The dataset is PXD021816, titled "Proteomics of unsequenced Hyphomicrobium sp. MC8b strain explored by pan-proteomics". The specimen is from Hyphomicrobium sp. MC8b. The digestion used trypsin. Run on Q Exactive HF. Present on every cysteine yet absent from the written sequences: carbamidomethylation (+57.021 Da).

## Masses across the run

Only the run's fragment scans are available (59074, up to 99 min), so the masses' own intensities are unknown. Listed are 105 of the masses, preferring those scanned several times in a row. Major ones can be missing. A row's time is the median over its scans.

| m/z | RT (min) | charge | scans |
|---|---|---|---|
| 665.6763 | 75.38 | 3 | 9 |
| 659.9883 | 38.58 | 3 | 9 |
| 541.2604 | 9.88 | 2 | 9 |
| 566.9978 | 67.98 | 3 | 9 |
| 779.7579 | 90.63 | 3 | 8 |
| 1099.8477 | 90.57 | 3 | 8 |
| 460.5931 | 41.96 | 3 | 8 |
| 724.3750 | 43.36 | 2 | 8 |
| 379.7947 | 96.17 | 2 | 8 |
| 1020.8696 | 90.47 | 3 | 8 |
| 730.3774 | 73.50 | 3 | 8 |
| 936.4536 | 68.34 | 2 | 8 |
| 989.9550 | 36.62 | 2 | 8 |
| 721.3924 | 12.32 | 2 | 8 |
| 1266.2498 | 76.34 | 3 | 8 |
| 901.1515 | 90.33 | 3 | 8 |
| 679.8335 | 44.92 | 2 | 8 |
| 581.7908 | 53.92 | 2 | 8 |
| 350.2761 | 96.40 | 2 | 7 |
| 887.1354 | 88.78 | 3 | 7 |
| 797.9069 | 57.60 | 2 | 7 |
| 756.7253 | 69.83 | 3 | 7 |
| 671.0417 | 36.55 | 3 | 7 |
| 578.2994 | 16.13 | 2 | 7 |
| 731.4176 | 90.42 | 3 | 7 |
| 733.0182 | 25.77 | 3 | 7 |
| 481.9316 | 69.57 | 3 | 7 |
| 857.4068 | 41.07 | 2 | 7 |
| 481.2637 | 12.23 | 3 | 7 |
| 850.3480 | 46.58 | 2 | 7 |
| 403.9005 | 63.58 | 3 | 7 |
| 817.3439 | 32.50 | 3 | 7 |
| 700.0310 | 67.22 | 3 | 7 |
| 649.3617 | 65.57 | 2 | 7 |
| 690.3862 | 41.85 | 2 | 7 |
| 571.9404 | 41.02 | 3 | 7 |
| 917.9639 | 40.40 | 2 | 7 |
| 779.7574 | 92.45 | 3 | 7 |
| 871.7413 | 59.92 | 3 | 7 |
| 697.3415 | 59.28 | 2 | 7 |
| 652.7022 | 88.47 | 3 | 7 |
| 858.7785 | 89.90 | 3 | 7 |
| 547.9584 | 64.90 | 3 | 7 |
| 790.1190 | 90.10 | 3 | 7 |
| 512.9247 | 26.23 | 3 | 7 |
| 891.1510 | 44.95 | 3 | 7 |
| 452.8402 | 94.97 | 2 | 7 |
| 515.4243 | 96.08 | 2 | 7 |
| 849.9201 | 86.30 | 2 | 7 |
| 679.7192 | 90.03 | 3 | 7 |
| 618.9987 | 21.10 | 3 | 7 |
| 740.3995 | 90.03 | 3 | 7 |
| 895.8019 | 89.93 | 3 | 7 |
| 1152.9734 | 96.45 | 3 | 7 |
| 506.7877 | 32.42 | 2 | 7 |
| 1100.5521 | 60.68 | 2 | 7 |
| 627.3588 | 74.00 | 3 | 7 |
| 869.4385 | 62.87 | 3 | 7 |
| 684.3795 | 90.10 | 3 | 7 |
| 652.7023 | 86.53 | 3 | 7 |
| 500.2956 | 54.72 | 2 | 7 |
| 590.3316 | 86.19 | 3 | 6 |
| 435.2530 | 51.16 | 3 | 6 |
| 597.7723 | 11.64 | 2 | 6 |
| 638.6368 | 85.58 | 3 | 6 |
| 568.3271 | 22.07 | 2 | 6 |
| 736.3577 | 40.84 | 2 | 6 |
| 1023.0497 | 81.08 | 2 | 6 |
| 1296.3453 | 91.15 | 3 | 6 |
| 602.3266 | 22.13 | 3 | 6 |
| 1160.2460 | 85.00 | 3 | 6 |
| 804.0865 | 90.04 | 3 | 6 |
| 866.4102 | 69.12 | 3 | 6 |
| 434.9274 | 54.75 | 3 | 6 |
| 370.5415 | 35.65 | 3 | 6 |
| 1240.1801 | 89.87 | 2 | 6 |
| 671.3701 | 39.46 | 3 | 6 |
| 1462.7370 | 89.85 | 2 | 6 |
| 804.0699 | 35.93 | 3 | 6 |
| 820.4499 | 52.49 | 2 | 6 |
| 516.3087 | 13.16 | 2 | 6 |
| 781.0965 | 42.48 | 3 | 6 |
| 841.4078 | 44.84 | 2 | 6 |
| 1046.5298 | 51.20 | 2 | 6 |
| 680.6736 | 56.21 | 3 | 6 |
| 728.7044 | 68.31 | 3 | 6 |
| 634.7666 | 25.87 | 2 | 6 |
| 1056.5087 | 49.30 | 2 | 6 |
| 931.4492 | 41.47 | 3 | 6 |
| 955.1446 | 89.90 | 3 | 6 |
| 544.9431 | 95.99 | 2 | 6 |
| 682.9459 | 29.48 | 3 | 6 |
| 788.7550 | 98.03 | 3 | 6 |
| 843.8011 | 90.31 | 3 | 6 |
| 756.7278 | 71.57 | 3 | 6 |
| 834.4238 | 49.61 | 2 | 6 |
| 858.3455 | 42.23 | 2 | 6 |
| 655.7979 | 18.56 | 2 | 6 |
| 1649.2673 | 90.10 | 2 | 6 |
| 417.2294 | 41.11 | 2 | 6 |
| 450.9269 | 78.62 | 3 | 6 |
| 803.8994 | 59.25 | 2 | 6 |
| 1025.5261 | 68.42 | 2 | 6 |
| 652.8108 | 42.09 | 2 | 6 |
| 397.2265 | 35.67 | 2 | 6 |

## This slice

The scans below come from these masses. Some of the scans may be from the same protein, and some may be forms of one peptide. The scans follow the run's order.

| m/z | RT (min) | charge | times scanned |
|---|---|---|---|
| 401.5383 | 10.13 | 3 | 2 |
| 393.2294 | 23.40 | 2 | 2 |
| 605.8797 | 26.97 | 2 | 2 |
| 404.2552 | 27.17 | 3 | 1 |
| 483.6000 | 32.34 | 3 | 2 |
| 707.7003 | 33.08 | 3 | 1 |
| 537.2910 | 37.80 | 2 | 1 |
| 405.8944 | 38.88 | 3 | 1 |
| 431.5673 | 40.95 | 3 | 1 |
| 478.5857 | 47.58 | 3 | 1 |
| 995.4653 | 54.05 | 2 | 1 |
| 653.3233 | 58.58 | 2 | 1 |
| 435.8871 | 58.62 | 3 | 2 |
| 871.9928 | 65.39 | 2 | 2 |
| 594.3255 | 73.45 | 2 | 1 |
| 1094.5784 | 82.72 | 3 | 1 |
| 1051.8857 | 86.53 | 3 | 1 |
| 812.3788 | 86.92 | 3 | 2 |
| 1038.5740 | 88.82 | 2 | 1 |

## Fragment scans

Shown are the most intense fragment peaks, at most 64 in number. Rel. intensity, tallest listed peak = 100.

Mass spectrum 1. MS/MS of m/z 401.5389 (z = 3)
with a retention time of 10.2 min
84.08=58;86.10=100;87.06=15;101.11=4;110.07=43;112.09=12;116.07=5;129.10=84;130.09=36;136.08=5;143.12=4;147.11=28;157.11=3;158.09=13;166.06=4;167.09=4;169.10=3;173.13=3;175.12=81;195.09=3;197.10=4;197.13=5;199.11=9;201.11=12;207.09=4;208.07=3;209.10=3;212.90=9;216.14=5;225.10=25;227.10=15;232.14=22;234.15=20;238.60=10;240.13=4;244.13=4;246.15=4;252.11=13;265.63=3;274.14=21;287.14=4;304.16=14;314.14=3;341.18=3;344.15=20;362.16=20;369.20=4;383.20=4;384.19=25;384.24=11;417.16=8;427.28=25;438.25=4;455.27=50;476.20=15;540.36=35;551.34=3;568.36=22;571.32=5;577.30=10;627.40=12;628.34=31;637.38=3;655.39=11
Fragment annotation:
* 86.10 = immonium L/I
* 87.06 = immonium N
* 110.07 = immonium H
* 112.09 = immonium R-NH3
* 157.11 = y1-H2O
* 158.09 = y1-NH3
* 175.12 = y1
* 197.10 = a2
* 199.11 = internal-PE-CO
* 201.11 = y3^2
* 207.09 = b2-H2O
* 225.10 = b2
* 227.10 = internal-PE
* 238.60 = b4^2
* 252.11 = internal-HN
* 287.14 = y2-NH3
* 304.16 = y2
* 344.15 = b3-H2O
* 362.16 = b3
* 383.20 = y3-H2O
* 384.19 = y3-NH3
* 476.20 = b4
* 571.32 = y5
* 628.34 = y6
Top hit: SHHNVGGLPER
Certainty: almost certain
Close rivals: none

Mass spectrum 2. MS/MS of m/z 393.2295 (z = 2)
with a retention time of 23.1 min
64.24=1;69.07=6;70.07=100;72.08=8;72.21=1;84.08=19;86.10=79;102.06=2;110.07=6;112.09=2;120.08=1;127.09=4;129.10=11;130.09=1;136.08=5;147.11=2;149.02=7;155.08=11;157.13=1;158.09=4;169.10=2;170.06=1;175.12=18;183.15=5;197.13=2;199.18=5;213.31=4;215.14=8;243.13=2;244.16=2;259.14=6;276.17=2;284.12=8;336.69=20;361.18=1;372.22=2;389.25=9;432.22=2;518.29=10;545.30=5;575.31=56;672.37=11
Fragment annotation:
* 70.07 = immonium P
* 86.10 = immonium L/I
* 102.06 = immonium E
* 112.09 = immonium R-NH3
* 127.09 = internal-PG-CO
* 155.08 = internal-PG
* 158.09 = y1-NH3
* 175.12 = y1
* 183.15 = a2
* 197.13 = internal-IT-H2O
* 215.14 = internal-IT
* 243.13 = internal-EI
* 259.14 = y2-NH3
* 276.17 = y2
* 284.12 = internal-PGE
* 336.69 = y6^2
* 372.22 = y3-NH3
* 389.25 = y3
* 518.29 = y4
* 575.31 = y5
* 672.37 = y6
Top hit: IPGEITR
Certainty: almost certain
Close rivals: none

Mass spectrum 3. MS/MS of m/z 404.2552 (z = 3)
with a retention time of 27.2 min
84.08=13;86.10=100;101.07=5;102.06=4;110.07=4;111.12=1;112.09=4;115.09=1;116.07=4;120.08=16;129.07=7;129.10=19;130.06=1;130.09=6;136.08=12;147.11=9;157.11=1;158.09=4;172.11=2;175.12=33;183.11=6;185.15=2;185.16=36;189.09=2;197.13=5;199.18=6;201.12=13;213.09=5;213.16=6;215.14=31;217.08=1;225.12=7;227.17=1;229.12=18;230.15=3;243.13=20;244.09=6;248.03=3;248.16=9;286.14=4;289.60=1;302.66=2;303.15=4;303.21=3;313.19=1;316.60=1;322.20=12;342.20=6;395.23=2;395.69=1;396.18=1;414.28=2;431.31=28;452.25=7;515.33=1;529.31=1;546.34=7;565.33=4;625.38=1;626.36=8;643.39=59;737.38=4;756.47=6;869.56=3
Fragment annotation:
* 84.08 = immonium K-NH3
* 86.10 = immonium L/I
* 102.06 = immonium E
* 112.09 = immonium R-NH3
* 157.11 = y1-H2O
* 158.09 = y1-NH3
* 175.12 = y1
* 185.16 = a2
* 199.18 = internal-LI-CO
* 201.12 = internal-VE-CO
* 213.09 = internal-PD
* 213.16 = b2
* 215.14 = internal-EL-CO
* 225.12 = internal-EL-H2O
* 227.17 = internal-LI
* 229.12 = internal-VE
* 243.13 = internal-EL
* 303.21 = y2
* 313.19 = y5-H2O^2
* 322.20 = y5^2
* 342.20 = b3
* 414.28 = y3-NH3
* 431.31 = y3
* 529.31 = y4-NH3
* 546.34 = y4
* 625.38 = y5-H2O
* 626.36 = y5-NH3
* 643.39 = y5
* 756.47 = y6
* 869.56 = y7
Top hit: LVELIPDKKR
Certainty: about even
Close rivals: IVELIPDKKR (about even)
Leucine and isoleucine cannot be told apart here.

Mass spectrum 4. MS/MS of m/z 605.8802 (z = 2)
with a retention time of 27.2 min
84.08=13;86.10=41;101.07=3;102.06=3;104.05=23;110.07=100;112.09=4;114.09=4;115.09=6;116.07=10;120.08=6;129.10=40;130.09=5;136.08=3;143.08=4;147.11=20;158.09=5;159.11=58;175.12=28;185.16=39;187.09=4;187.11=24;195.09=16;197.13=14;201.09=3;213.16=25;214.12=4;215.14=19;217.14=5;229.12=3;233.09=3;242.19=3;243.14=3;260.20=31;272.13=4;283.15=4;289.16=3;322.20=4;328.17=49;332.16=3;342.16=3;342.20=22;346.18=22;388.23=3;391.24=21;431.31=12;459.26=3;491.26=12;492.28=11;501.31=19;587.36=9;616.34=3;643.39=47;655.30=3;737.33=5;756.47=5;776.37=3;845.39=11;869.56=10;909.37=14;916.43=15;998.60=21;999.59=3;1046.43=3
Fragment annotation:
* 84.08 = immonium K-NH3
* 86.10 = immonium L/I
* 102.06 = immonium E
* 112.09 = immonium R-NH3
* 158.09 = y1-NH3
* 175.12 = y1
* 185.16 = a2
* 213.16 = b2
* 322.20 = y5^2
* 342.20 = b3
* 431.31 = y3
* 643.39 = y5
* 756.47 = y6
* 869.56 = y7
* 998.60 = y8
Top hit: LVELIPDKKR
Certainty: about even
Close rivals: IVELIPDKKR (about even)
Leucine and isoleucine cannot be told apart here.
Another precursor seems to contribute: HGFNAGALHGDMDQTSR (3+), giving b2 195.09, y4 491.26, b7 655.30, y6 737.33, y8 909.37, y9 1046.43

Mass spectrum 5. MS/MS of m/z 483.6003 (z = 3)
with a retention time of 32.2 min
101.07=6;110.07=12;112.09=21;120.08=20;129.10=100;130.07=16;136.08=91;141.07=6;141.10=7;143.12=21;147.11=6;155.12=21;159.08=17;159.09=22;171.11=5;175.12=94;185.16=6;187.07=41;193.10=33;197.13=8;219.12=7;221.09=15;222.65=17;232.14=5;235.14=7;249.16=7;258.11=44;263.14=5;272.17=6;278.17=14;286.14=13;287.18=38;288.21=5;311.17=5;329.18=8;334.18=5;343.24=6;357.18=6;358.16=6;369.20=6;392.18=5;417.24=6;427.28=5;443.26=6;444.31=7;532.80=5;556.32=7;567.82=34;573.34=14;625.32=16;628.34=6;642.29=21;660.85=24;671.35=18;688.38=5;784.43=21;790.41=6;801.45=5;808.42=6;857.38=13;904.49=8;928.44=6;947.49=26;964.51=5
Fragment annotation:
* 112.09 = immonium R-NH3
* 136.08 = immonium Y
* 143.12 = internal-AV-CO
* 159.08 = internal-AD-CO
* 171.11 = internal-AV
* 175.12 = y1
* 187.07 = internal-AD
* 222.65 = y3^2
* 235.14 = internal-VY-CO
* 258.11 = internal-ADA
* 263.14 = internal-VY
* 278.17 = y4-H2O^2
* 286.14 = internal-DAV
* 287.18 = y4^2
* 334.18 = internal-AVY
* 357.18 = internal-ADAV
* 358.16 = internal-LDE
* 392.18 = internal-YLD
* 427.28 = y3-NH3
* 444.31 = y3
* 556.32 = y4-NH3
* 567.82 = y9^2
* 573.34 = y4
* 625.32 = y10^2
* 660.85 = y11^2
* 671.35 = y5-NH3
* 688.38 = y5
* 784.43 = y6-NH3
* 801.45 = y6
* 947.49 = y7-NH3
* 964.51 = y7
Top hit: KADAVYLDEIRR
Certainty: almost certain
Close rivals: none

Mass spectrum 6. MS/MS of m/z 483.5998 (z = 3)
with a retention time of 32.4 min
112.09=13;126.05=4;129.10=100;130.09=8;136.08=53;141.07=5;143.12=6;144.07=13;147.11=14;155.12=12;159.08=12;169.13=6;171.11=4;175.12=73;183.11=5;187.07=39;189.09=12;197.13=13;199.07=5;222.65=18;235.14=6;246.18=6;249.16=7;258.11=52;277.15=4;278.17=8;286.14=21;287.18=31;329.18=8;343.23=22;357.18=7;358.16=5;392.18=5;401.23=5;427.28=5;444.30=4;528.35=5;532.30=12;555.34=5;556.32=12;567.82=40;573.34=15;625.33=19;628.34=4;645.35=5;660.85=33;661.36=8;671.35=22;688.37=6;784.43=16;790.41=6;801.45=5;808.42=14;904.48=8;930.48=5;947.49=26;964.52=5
The same precursor as scan 5 and at about the same time. Shared peaks include that scan's y4, y4^2, y5, y6, y7, y9^2, y10^2 and y11^2.
Fragment annotation:
* 112.09 = immonium R-NH3
* 136.08 = immonium Y
* 143.12 = internal-AV-CO
* 159.08 = internal-AD-CO
* 171.11 = internal-AV
* 175.12 = y1
* 183.11 = b2-NH3
* 187.07 = internal-AD
* 222.65 = y3^2
* 249.16 = internal-YL-CO
* 258.11 = internal-ADA
* 277.15 = internal-YL
* 278.17 = y4-H2O^2
* 286.14 = internal-DAV
* 287.18 = y4^2
* 357.18 = internal-ADAV
* 358.16 = internal-LDE
* 392.18 = internal-YLD
* 401.23 = y6^2
* 427.28 = y3-NH3
* 444.30 = y3
* 532.30 = y8^2
* 555.34 = y4-H2O
* 556.32 = y4-NH3
* 567.82 = y9^2
* 573.34 = y4
* 625.33 = y10^2
* 660.85 = y11^2
* 671.35 = y5-NH3
* 688.37 = y5
* 784.43 = y6-NH3
* 801.45 = y6
* 947.49 = y7-NH3
* 964.52 = y7
Top hit: KADAVYLDEIRR
Certainty: almost certain
Close rivals: none

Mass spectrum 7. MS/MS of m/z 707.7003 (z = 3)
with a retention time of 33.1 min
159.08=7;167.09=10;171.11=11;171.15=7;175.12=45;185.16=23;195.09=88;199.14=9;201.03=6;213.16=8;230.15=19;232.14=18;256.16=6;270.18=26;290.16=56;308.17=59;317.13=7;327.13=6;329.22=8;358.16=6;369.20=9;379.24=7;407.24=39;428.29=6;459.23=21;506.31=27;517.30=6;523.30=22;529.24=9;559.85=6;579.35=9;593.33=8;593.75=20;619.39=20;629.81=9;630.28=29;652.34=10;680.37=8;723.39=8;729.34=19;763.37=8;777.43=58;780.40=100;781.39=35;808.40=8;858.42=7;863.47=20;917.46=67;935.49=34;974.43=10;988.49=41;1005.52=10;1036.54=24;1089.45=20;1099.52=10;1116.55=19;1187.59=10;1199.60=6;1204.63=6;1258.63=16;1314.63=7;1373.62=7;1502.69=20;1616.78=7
Fragment annotation: no assignments
Top hit: no reliable match

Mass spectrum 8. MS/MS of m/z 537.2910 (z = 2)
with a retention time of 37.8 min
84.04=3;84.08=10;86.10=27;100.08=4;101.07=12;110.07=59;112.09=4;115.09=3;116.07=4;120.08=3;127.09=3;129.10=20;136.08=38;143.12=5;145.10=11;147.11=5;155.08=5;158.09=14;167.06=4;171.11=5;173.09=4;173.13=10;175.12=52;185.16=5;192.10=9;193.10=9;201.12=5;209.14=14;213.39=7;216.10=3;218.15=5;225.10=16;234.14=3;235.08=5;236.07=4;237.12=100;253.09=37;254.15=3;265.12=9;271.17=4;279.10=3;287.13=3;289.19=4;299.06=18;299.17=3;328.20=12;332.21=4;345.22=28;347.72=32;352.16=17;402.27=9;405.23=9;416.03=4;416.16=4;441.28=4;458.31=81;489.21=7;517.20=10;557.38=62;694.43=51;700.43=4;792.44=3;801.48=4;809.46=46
Fragment annotation:
* 86.10 = immonium L/I
* 110.07 = immonium H
* 112.09 = immonium R-NH3
* 136.08 = immonium Y
* 143.12 = internal-LG-CO
* 158.09 = y1-NH3
* 171.11 = internal-LG
* 175.12 = y1
* 225.10 = internal-DH-CO
* 237.12 = a2
* 253.09 = internal-DH
* 265.12 = b2
* 271.17 = y2-NH3
* 279.10 = internal-YD
* 328.20 = y3-NH3
* 345.22 = y3
* 347.72 = y6^2
* 352.16 = internal-DHV
* 405.23 = y7^2
* 416.16 = internal-YDH
* 441.28 = y4-NH3
* 458.31 = y4
* 489.21 = a4
* 517.20 = b4
* 557.38 = y5
* 694.43 = y6
* 792.44 = y7-NH3
* 809.46 = y7
Top hit: TYDHVLGLR
Certainty: almost certain
Close rivals: none

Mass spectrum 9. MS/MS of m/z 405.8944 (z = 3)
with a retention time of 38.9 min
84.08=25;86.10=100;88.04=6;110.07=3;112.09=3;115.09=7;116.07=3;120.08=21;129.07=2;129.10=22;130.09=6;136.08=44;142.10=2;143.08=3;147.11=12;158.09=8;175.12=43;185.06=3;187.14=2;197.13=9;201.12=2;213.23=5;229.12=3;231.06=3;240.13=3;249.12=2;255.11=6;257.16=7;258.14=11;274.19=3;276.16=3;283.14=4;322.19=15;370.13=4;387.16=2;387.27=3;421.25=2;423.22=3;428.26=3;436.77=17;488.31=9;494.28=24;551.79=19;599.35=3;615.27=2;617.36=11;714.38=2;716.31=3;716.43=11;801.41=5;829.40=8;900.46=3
Fragment annotation:
* 86.10 = immonium L/I
* 88.04 = immonium D
* 112.09 = immonium R-NH3
* 158.09 = y1-NH3
* 175.12 = y1
* 201.12 = a2
* 229.12 = b2
* 231.06 = internal-DD
* 257.16 = y2-NH3
* 274.19 = y2
* 387.16 = internal-DDR
* 387.27 = y3
* 428.26 = y7-NH3^2
* 436.77 = y7^2
* 494.28 = y8^2
* 551.79 = y9^2
* 599.35 = y5-H2O
* 617.36 = y5
* 716.43 = y6
* 801.41 = a7
* 829.40 = b7
Top hit: IDDRVE(+14.02)SLVR
Certainty: about even
Close rivals: none

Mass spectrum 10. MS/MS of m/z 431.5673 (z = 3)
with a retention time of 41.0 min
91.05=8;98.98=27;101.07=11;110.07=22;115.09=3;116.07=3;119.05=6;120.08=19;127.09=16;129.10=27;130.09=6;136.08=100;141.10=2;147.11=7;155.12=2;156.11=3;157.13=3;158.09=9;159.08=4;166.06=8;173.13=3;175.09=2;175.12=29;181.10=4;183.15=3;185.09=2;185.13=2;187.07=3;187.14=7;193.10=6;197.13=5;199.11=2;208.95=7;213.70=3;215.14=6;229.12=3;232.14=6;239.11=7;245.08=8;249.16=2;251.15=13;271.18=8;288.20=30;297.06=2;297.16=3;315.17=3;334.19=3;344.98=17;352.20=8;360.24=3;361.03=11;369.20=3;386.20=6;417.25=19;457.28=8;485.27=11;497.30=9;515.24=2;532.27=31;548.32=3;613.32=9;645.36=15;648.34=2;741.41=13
Against scan 6, this peptide measures about 156.10 Da lighter. Shared peaks include that scan's y1. Moved by the same mass: that scan's y3 to 288.20 (y2 here), y4 to 417.25 (y3 here), y5 to 532.27 (y4 here), y6 to 645.36 (y5 here).
Fragment annotation:
* 136.08 = immonium Y
* 158.09 = y1-NH3
* 159.08 = internal-AD-CO
* 175.12 = y1
* 185.09 = b4-NH3^2
* 187.07 = internal-AD
* 229.12 = internal-LD
* 245.08 = internal-DE
* 271.18 = y2-NH3
* 288.20 = y2
* 297.16 = b3-H2O
* 315.17 = b3
* 386.20 = b4
* 417.25 = y3
* 457.28 = a5
* 485.27 = b5
* 515.24 = y4-NH3
* 532.27 = y4
* 645.36 = y5
* 648.34 = b6
Top hit: KADAVYLDEIR
Certainty: almost certain
Close rivals: none

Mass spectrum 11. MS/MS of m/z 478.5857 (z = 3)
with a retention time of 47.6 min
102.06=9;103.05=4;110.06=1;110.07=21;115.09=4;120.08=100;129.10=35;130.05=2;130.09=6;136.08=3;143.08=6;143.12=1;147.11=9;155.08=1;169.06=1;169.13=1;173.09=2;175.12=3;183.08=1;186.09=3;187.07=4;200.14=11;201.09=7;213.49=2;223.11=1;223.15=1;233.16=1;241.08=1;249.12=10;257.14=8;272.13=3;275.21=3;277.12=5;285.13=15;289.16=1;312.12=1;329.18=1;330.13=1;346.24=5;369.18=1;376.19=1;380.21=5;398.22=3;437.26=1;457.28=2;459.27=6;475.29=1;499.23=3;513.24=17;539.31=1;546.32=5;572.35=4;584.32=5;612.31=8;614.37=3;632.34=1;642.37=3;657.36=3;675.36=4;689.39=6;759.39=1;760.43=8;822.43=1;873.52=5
Fragment annotation:
* 102.06 = immonium E
* 110.07 = immonium H
* 120.08 = immonium F
* 129.10 = y1-H2O
* 130.09 = y1-NH3
* 147.11 = y1
* 173.09 = internal-EA-CO
* 183.08 = internal-EA-H2O
* 200.14 = internal-AK
* 201.09 = internal-EA
* 249.12 = internal-FE-CO
* 257.14 = a2
* 275.21 = y2
* 277.12 = internal-FE
* 285.13 = b2
* 312.12 = internal-EAE-H2O
* 329.18 = y6-H2O^2
* 330.13 = internal-EAE
* 346.24 = y3
* 376.19 = internal-FID
* 380.21 = b3-H2O
* 398.22 = b3
* 457.28 = y4-H2O
* 475.29 = y4
* 513.24 = b4
* 546.32 = y5
* 584.32 = a5
* 612.31 = b5
* 657.36 = y6-H2O
* 675.36 = y6
* 759.39 = b6
* 822.43 = y7
Top hit: HFIDVFEAEAKK
Certainty: almost certain
Close rivals: none

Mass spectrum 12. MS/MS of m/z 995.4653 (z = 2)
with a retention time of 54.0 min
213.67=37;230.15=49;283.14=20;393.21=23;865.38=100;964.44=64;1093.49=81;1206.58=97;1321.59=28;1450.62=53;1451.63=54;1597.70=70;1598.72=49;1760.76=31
Fragment annotation:
* 230.15 = b2
* 393.21 = b3
* 865.38 = y8
* 964.44 = y9
* 1093.49 = y10
* 1206.58 = y11
* 1321.59 = y12
* 1450.62 = y13
* 1451.63 = y13 M+1
* 1597.70 = y14
* 1760.76 = y15
Top hit: TKYFEDLEVGQEASMSR
Certainty: almost certain
Close rivals: none

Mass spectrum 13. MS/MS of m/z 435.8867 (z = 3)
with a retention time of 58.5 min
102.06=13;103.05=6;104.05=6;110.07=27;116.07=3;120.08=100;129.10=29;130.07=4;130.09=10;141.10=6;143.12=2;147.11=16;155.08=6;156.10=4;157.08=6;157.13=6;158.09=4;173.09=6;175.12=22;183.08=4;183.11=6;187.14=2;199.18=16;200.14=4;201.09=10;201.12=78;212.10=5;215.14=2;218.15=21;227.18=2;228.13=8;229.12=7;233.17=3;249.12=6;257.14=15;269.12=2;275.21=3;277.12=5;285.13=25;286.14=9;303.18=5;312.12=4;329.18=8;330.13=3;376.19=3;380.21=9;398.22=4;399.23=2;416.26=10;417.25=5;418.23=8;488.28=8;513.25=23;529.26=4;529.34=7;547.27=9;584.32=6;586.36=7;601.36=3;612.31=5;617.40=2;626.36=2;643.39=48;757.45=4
Against scan 11, the neutral mass is about 128.10 Da lighter. Recurring here: that scan's b2, b3, b4, b5 and y1. Shifted by that mass: that scan's y3 to 218.15 (y2 here), y5 to 418.23 (y4 here), y6 to 547.27 (y5 here).
Fragment annotation:
* 102.06 = immonium E
* 110.07 = immonium H
* 120.08 = immonium F
* 129.10 = y1-H2O
* 130.09 = y1-NH3
* 147.11 = y1
* 200.14 = y2-H2O
* 201.12 = y2-NH3
* 218.15 = y2
* 229.12 = internal-ID
* 249.12 = internal-FE-CO
* 257.14 = a2
* 277.12 = internal-FE
* 285.13 = b2
* 312.12 = internal-EAE-H2O
* 329.18 = y3-H2O
* 330.13 = internal-EAE
* 376.19 = internal-FID
* 380.21 = b3-H2O
* 398.22 = b3
* 418.23 = y4
* 513.25 = b4
* 529.26 = y5-H2O
* 547.27 = y5
* 584.32 = a5
* 612.31 = b5
Top hit: HFIDVFEAEAK
Certainty: almost certain
Close rivals: none

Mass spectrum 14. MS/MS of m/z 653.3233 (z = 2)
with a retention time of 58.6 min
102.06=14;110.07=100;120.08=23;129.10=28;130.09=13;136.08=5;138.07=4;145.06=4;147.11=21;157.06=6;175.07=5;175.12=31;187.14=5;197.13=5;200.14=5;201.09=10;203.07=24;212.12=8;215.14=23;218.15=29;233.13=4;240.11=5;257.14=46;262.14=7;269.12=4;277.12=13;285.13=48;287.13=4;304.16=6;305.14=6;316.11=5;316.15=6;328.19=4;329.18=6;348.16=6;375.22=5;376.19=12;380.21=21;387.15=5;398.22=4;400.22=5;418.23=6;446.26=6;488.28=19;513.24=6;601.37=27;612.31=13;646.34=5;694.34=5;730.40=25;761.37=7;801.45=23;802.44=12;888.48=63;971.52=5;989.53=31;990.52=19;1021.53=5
Same neutral mass as scan 13, in a different charge state and at about the same time. Shared peaks include that scan's b2, b3, b4, b5, y1, y2 and y4.
Fragment annotation:
* 102.06 = immonium E
* 110.07 = immonium H
* 120.08 = immonium F
* 129.10 = y1-H2O
* 130.09 = y1-NH3
* 147.11 = y1
* 200.14 = y2-H2O
* 201.09 = internal-EA
* 218.15 = y2
* 257.14 = a2
* 277.12 = internal-FE
* 285.13 = b2
* 328.19 = internal-IDV
* 329.18 = y3-H2O
* 348.16 = internal-FEA
* 376.19 = internal-FID
* 380.21 = b3-H2O
* 398.22 = b3
* 400.22 = y4-H2O
* 418.23 = y4
* 513.24 = b4
* 612.31 = b5
* 694.34 = y6
* 1021.53 = y9
Top hit: HFIDVFEAEAK
Certainty: highly likely
Close rivals: none
Another precursor seems to contribute: SDLTSAELALER (2+), giving y1 175.12, b2 203.07, y2 304.16, b3 316.15, y4 488.28, y5 601.37, y6 730.40, y7 801.45, y8 888.48

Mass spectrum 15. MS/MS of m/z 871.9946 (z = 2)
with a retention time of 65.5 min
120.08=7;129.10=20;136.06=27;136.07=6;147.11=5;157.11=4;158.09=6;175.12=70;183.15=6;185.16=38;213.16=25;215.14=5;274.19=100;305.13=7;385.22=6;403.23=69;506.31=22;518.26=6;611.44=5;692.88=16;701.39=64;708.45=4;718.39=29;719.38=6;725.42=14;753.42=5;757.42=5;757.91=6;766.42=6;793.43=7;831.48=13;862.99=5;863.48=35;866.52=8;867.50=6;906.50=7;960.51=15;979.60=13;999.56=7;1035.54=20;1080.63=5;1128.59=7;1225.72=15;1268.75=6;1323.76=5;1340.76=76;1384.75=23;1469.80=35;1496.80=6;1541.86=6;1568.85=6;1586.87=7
Fragment annotation:
* 120.08 = immonium F
* 157.11 = y1-H2O
* 158.09 = y1-NH3
* 175.12 = y1
* 185.16 = a2
* 213.16 = b2
* 274.19 = y2
* 385.22 = y3-H2O
* 403.23 = y3
* 518.26 = y4
* 692.88 = y11-NH3^2
* 701.39 = y11^2
* 708.45 = b6
* 793.43 = y6
* 862.99 = prec-H2O^2
* 863.48 = prec-NH3^2
* 906.50 = y7
* 1035.54 = y8
* 1225.72 = b10
* 1340.76 = b11
* 1384.75 = y11-NH3
* 1469.80 = b12
* 1568.85 = b13
Top hit: LVEPLRELFKDEVR
Certainty: almost certain
Close rivals: none

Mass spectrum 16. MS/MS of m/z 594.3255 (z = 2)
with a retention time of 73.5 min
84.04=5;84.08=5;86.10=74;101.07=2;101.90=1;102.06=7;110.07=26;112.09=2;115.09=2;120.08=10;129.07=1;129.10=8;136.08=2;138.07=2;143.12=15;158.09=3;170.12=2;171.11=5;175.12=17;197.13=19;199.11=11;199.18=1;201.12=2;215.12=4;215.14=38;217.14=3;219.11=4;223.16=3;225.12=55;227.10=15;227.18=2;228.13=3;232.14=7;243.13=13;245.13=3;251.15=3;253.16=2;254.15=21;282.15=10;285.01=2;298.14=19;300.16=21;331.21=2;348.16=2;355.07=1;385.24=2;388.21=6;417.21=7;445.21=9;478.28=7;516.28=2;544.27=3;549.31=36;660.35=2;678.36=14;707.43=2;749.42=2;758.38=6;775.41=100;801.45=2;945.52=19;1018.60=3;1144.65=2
Fragment annotation:
* 84.04 = immonium E-H2O
* 86.10 = immonium L/I
* 102.06 = a1
* 112.09 = immonium R-NH3
* 120.08 = immonium F
* 143.12 = internal-LG-CO
* 158.09 = y1-NH3
* 171.11 = internal-LG
* 175.12 = y1
* 199.11 = internal-PE-CO
* 215.12 = y2-NH3
* 215.14 = a2
* 219.11 = internal-AF
* 225.12 = b2-H2O
* 227.10 = internal-PE
* 232.14 = y2
* 243.13 = b2
* 282.15 = b3-H2O
* 298.14 = internal-PEA
* 300.16 = b3
* 331.21 = y3
* 348.16 = internal-EAF
* 388.21 = y7^2
* 445.21 = internal-PEAF
* 478.28 = y4
* 549.31 = y5
* 660.35 = y6-H2O
* 678.36 = y6
* 758.38 = y7-NH3
* 775.41 = y7
* 945.52 = y9
Top hit: ELGLPEAFVGR
Certainty: almost certain
Close rivals: none

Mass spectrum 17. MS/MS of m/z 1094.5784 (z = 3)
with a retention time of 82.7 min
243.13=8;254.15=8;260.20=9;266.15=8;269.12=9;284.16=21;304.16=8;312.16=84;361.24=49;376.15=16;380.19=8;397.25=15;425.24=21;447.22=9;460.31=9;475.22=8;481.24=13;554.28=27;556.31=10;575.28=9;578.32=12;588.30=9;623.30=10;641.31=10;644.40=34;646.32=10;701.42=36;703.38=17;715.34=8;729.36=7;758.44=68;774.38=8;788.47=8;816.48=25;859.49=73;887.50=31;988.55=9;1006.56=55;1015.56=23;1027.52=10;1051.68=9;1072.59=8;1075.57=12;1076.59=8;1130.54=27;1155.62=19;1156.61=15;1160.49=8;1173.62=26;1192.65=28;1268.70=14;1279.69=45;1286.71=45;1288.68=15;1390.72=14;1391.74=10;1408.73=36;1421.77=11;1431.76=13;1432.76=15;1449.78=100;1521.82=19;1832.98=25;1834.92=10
Fragment annotation:
* 243.13 = internal-IE
* 260.20 = y2
* 266.15 = internal-PSV-H2O
* 284.16 = internal-PSV
* 312.16 = internal-PDV
* 361.24 = y3
* 376.15 = internal-YPD
* 425.24 = internal-PDVI
* 460.31 = y4
* 475.22 = internal-YPDV
* 554.28 = internal-PDVIE
* 556.31 = b6
* 578.32 = b12-H2O^2
* 641.31 = internal-PDVIES
* 644.40 = y6
* 701.42 = y7
* 703.38 = b7
* 758.44 = y8
* 859.49 = y9
* 887.50 = b9
* 988.55 = y10-H2O
* 1006.56 = y10
* 1015.56 = b10
* 1075.57 = y11-H2O
* 1155.62 = b12-H2O
* 1156.61 = b12-NH3
* 1173.62 = b12
* 1192.65 = y12
* 1268.70 = b13-H2O
* 1279.69 = y13
* 1286.71 = b13
* 1390.72 = y14-H2O
* 1408.73 = y14
* 1431.76 = b14-H2O
* 1432.76 = b14-NH3
* 1449.78 = b14
* 1521.82 = y15
* 1832.98 = y18
Top hit: KIGGAEFLAQGTLYPDVIESVSFTGGPSVTIK
Certainty: almost certain
Close rivals: none

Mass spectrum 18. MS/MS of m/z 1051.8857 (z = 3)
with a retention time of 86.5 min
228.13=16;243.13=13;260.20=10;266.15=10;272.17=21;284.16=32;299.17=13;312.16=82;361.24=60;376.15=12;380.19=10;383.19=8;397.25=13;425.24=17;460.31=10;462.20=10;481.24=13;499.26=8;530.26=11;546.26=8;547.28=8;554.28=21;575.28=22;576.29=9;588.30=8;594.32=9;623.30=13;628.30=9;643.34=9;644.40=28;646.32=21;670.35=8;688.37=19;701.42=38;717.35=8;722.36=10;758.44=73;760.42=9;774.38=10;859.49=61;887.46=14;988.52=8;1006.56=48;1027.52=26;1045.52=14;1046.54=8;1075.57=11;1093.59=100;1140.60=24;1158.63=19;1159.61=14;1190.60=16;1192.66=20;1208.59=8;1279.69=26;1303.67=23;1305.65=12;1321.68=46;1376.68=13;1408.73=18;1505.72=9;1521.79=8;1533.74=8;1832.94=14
Relative to scan 17, the neutral mass is about 128.08 Da lighter. Shared peaks include scan 17's y7, y8, y9, y10, y12, y13, y14 and y18. Shifted by that mass: scan 17's b13 to 1158.63 (b12 here), b14 to 1321.68 (b13 here).
Fragment annotation:
* 228.13 = b3
* 243.13 = internal-IE
* 260.20 = y2
* 266.15 = internal-PSV-H2O
* 284.16 = internal-PSV
* 299.17 = b4
* 312.16 = internal-PDV
* 361.24 = y3
* 376.15 = internal-YPD
* 425.24 = internal-PDVI
* 460.31 = y4
* 554.28 = internal-PDVIE
* 575.28 = b6
* 644.40 = y6
* 670.35 = b7-H2O
* 688.37 = b7
* 701.42 = y7
* 758.44 = y8
* 859.49 = y9
* 887.46 = b9
* 1006.56 = y10
* 1027.52 = b11-H2O
* 1045.52 = b11
* 1046.54 = y20-NH3^2
* 1075.57 = y11-H2O
* 1093.59 = y11
* 1140.60 = b12-H2O
* 1158.63 = b12
* 1192.66 = y12
* 1279.69 = y13
* 1303.67 = b13-H2O
* 1321.68 = b13
* 1408.73 = y14
* 1533.74 = b15
* 1832.94 = y18
Top hit: IGGAEFLAQGTLYPDVIESVSFTGGPSVTIK
Certainty: almost certain
Close rivals: none

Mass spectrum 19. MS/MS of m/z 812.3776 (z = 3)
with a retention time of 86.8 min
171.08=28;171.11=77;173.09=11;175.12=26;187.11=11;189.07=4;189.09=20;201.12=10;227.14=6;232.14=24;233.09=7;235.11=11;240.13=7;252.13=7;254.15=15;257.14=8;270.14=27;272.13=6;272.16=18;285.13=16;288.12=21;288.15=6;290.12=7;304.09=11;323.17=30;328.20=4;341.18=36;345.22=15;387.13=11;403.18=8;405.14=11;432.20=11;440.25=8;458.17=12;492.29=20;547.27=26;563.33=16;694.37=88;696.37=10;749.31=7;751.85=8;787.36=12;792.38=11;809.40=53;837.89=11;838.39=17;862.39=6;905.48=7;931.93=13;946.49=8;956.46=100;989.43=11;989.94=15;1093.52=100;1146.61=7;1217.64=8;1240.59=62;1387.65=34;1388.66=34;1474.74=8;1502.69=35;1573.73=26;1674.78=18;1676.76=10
Fragment annotation:
* 171.08 = internal-TS-H2O
* 171.11 = b2
* 173.09 = internal-TA
* 175.12 = y1
* 187.11 = internal-SV
* 189.07 = internal-GM
* 189.09 = internal-TS
* 201.12 = internal-VT
* 232.14 = y2
* 233.09 = internal-MT
* 254.15 = b3-H2O
* 257.14 = internal-FH-CO
* 270.14 = internal-VTS-H2O
* 272.16 = b3
* 285.13 = internal-FH
* 288.12 = internal-TAD
* 288.15 = internal-VTS
* 290.12 = internal-GMT
* 304.09 = internal-DGM
* 328.20 = y3-NH3
* 341.18 = b4-H2O
* 345.22 = y3
* 403.18 = internal-TSVD
* 405.14 = internal-DGMT
* 432.20 = internal-FFH
* 440.25 = b5-H2O
* 492.29 = y4
* 547.27 = y9^2
* 563.33 = y5
* 694.37 = y6
* 751.85 = y12^2
* 787.36 = y13^2
* 809.40 = y7
* 837.89 = y14^2
* 838.39 = y14^2 M+1
* 862.39 = b9
* 931.93 = y16^2
* 956.46 = y8
* 989.43 = y17^2
* 1093.52 = y9
* 1240.59 = y10
* 1387.65 = y11
* 1388.66 = y11 M+1
* 1502.69 = y12
* 1573.73 = y13
* 1674.78 = y14
Top hit: AVTSVDGMTADFFHFDMAFLGR
Certainty: almost certain
Close rivals: none

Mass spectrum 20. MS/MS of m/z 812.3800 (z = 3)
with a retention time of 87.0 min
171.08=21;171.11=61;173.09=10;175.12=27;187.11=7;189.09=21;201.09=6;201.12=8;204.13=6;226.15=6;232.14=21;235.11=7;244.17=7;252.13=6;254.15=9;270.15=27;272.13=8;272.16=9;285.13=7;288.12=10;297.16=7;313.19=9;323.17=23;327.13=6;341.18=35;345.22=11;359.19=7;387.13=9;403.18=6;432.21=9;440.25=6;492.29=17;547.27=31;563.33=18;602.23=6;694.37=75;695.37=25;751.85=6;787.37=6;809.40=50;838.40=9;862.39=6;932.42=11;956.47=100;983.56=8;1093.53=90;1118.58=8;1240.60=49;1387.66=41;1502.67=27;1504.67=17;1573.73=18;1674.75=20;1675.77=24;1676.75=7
Same precursor as scan 19 and at about the same time. Recurring here: scan 19's y9^2, y10, y11, y12, y12^2, y13, y13^2 and y14.
Fragment annotation:
* 171.08 = internal-TS-H2O
* 171.11 = b2
* 173.09 = internal-TA
* 175.12 = y1
* 187.11 = internal-SV
* 189.09 = internal-TS
* 201.12 = internal-VT
* 232.14 = y2
* 244.17 = a3
* 254.15 = b3-H2O
* 272.13 = internal-VDG
* 272.16 = b3
* 285.13 = internal-FH
* 288.12 = internal-TAD
* 341.18 = b4-H2O
* 345.22 = y3
* 359.19 = b4
* 403.18 = internal-TSVD
* 432.21 = internal-FFH
* 440.25 = b5-H2O
* 492.29 = y4
* 547.27 = y9^2
* 563.33 = y5
* 694.37 = y6
* 751.85 = y12^2
* 787.37 = y13^2
* 809.40 = y7
* 862.39 = b9
* 956.47 = y8
* 1093.53 = y9
* 1240.60 = y10
* 1387.66 = y11
* 1502.67 = y12
* 1573.73 = y13
* 1674.75 = y14
Top hit: AVTSVDGMTADFFHFDMAFLGR
Certainty: almost certain
Close rivals: none

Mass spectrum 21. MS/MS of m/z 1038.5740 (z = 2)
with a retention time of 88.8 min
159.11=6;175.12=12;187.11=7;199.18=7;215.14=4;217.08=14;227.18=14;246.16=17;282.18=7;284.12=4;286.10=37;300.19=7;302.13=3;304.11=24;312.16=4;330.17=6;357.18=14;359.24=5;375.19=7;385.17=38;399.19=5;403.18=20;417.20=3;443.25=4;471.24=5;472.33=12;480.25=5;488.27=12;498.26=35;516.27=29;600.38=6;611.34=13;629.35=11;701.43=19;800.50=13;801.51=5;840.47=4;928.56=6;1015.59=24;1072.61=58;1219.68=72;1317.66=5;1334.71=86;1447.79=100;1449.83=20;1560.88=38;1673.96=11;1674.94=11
Fragment annotation:
* 159.11 = internal-SV-CO
* 175.12 = y1
* 187.11 = internal-SV
* 199.18 = internal-LI-CO
* 217.08 = b2
* 227.18 = internal-LI
* 246.16 = y2
* 282.18 = internal-SVL-H2O
* 284.12 = internal-DSV-H2O
* 286.10 = b3-H2O
* 300.19 = internal-SVL
* 302.13 = internal-DSV
* 304.11 = b3
* 359.24 = y3
* 375.19 = a4
* 385.17 = b4-H2O
* 403.18 = b4
* 472.33 = y4
* 488.27 = a5
* 498.26 = b5-H2O
* 516.27 = b5
* 600.38 = y5
* 611.34 = b6-H2O
* 629.35 = b6
* 701.43 = y6
* 800.50 = y7
* 928.56 = y8
* 1015.59 = y9
* 1072.61 = y10
* 1219.68 = y11
* 1334.71 = y12
* 1447.79 = y13
* 1560.88 = y14
* 1673.96 = y15
Top hit: TDSVLIIDFGSQVTQLIAR
Certainty: almost certain
Close rivals: none

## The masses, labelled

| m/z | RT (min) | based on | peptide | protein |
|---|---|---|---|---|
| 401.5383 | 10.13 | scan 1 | SHHNVGGLPER | guaA |
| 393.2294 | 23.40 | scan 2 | IPGEITR | guaA |
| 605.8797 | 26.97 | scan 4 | LVELIPDKKR (I or L uncertain) | MaoC domain-containing protein dehydratase (N0B7M1) |
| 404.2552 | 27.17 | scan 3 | LVELIPDKKR (I or L uncertain) | MaoC domain-containing protein dehydratase (N0B7M1) |
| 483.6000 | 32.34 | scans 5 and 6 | KADAVYLDEIRR | guaA |
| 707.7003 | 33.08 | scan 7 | unlabelled | - |
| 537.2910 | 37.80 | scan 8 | TYDHVLGLR | guaA |
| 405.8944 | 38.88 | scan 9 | IDDRVE(+14.02)SLVR (uncertain) | MaoC domain-containing protein dehydratase (N0B7M1), if the peptide is right |
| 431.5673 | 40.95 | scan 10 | KADAVYLDEIR | guaA |
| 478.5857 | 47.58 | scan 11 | HFIDVFEAEAKK | guaA |
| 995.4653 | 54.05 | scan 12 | TKYFEDLEVGQEASMSR | MaoC domain-containing protein dehydratase (N0B7M1) |
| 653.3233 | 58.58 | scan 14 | HFIDVFEAEAK | guaA |
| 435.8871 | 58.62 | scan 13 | HFIDVFEAEAK | guaA |
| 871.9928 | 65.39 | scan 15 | LVEPLRELFKDEVR | guaA |
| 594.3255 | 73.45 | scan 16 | ELGLPEAFVGR | guaA |
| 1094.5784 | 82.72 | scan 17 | KIGGAEFLAQGTLYPDVIESVSFTGGPSVTIK | guaA |
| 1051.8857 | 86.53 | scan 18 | IGGAEFLAQGTLYPDVIESVSFTGGPSVTIK | guaA |
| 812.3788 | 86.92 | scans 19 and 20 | AVTSVDGMTADFFHFDMAFLGR | a variant or close relative of guaA |
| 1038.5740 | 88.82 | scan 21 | TDSVLIIDFGSQVTQLIAR | a variant or close relative of guaA |

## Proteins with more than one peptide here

- Scans 1, 2, 5, 6, 8, 10, 11, 13, 14, 15, 16, 17, 18, 19, 20 and 21: 13 peptides of GMP synthase [glutamine-hydrolyzing] (guaA, A0A1I7NJM1, Hyphomicrobium facile) or of its close relatives.
- Scans 3, 4 and 12: 2 peptides of MaoC domain-containing protein dehydratase (HYPDE_36633, N0B7M1, Hyphomicrobium denitrificans). These scans cover residues 8-24 and 108-117 of its 145 residues. Scan 9 may belong here too.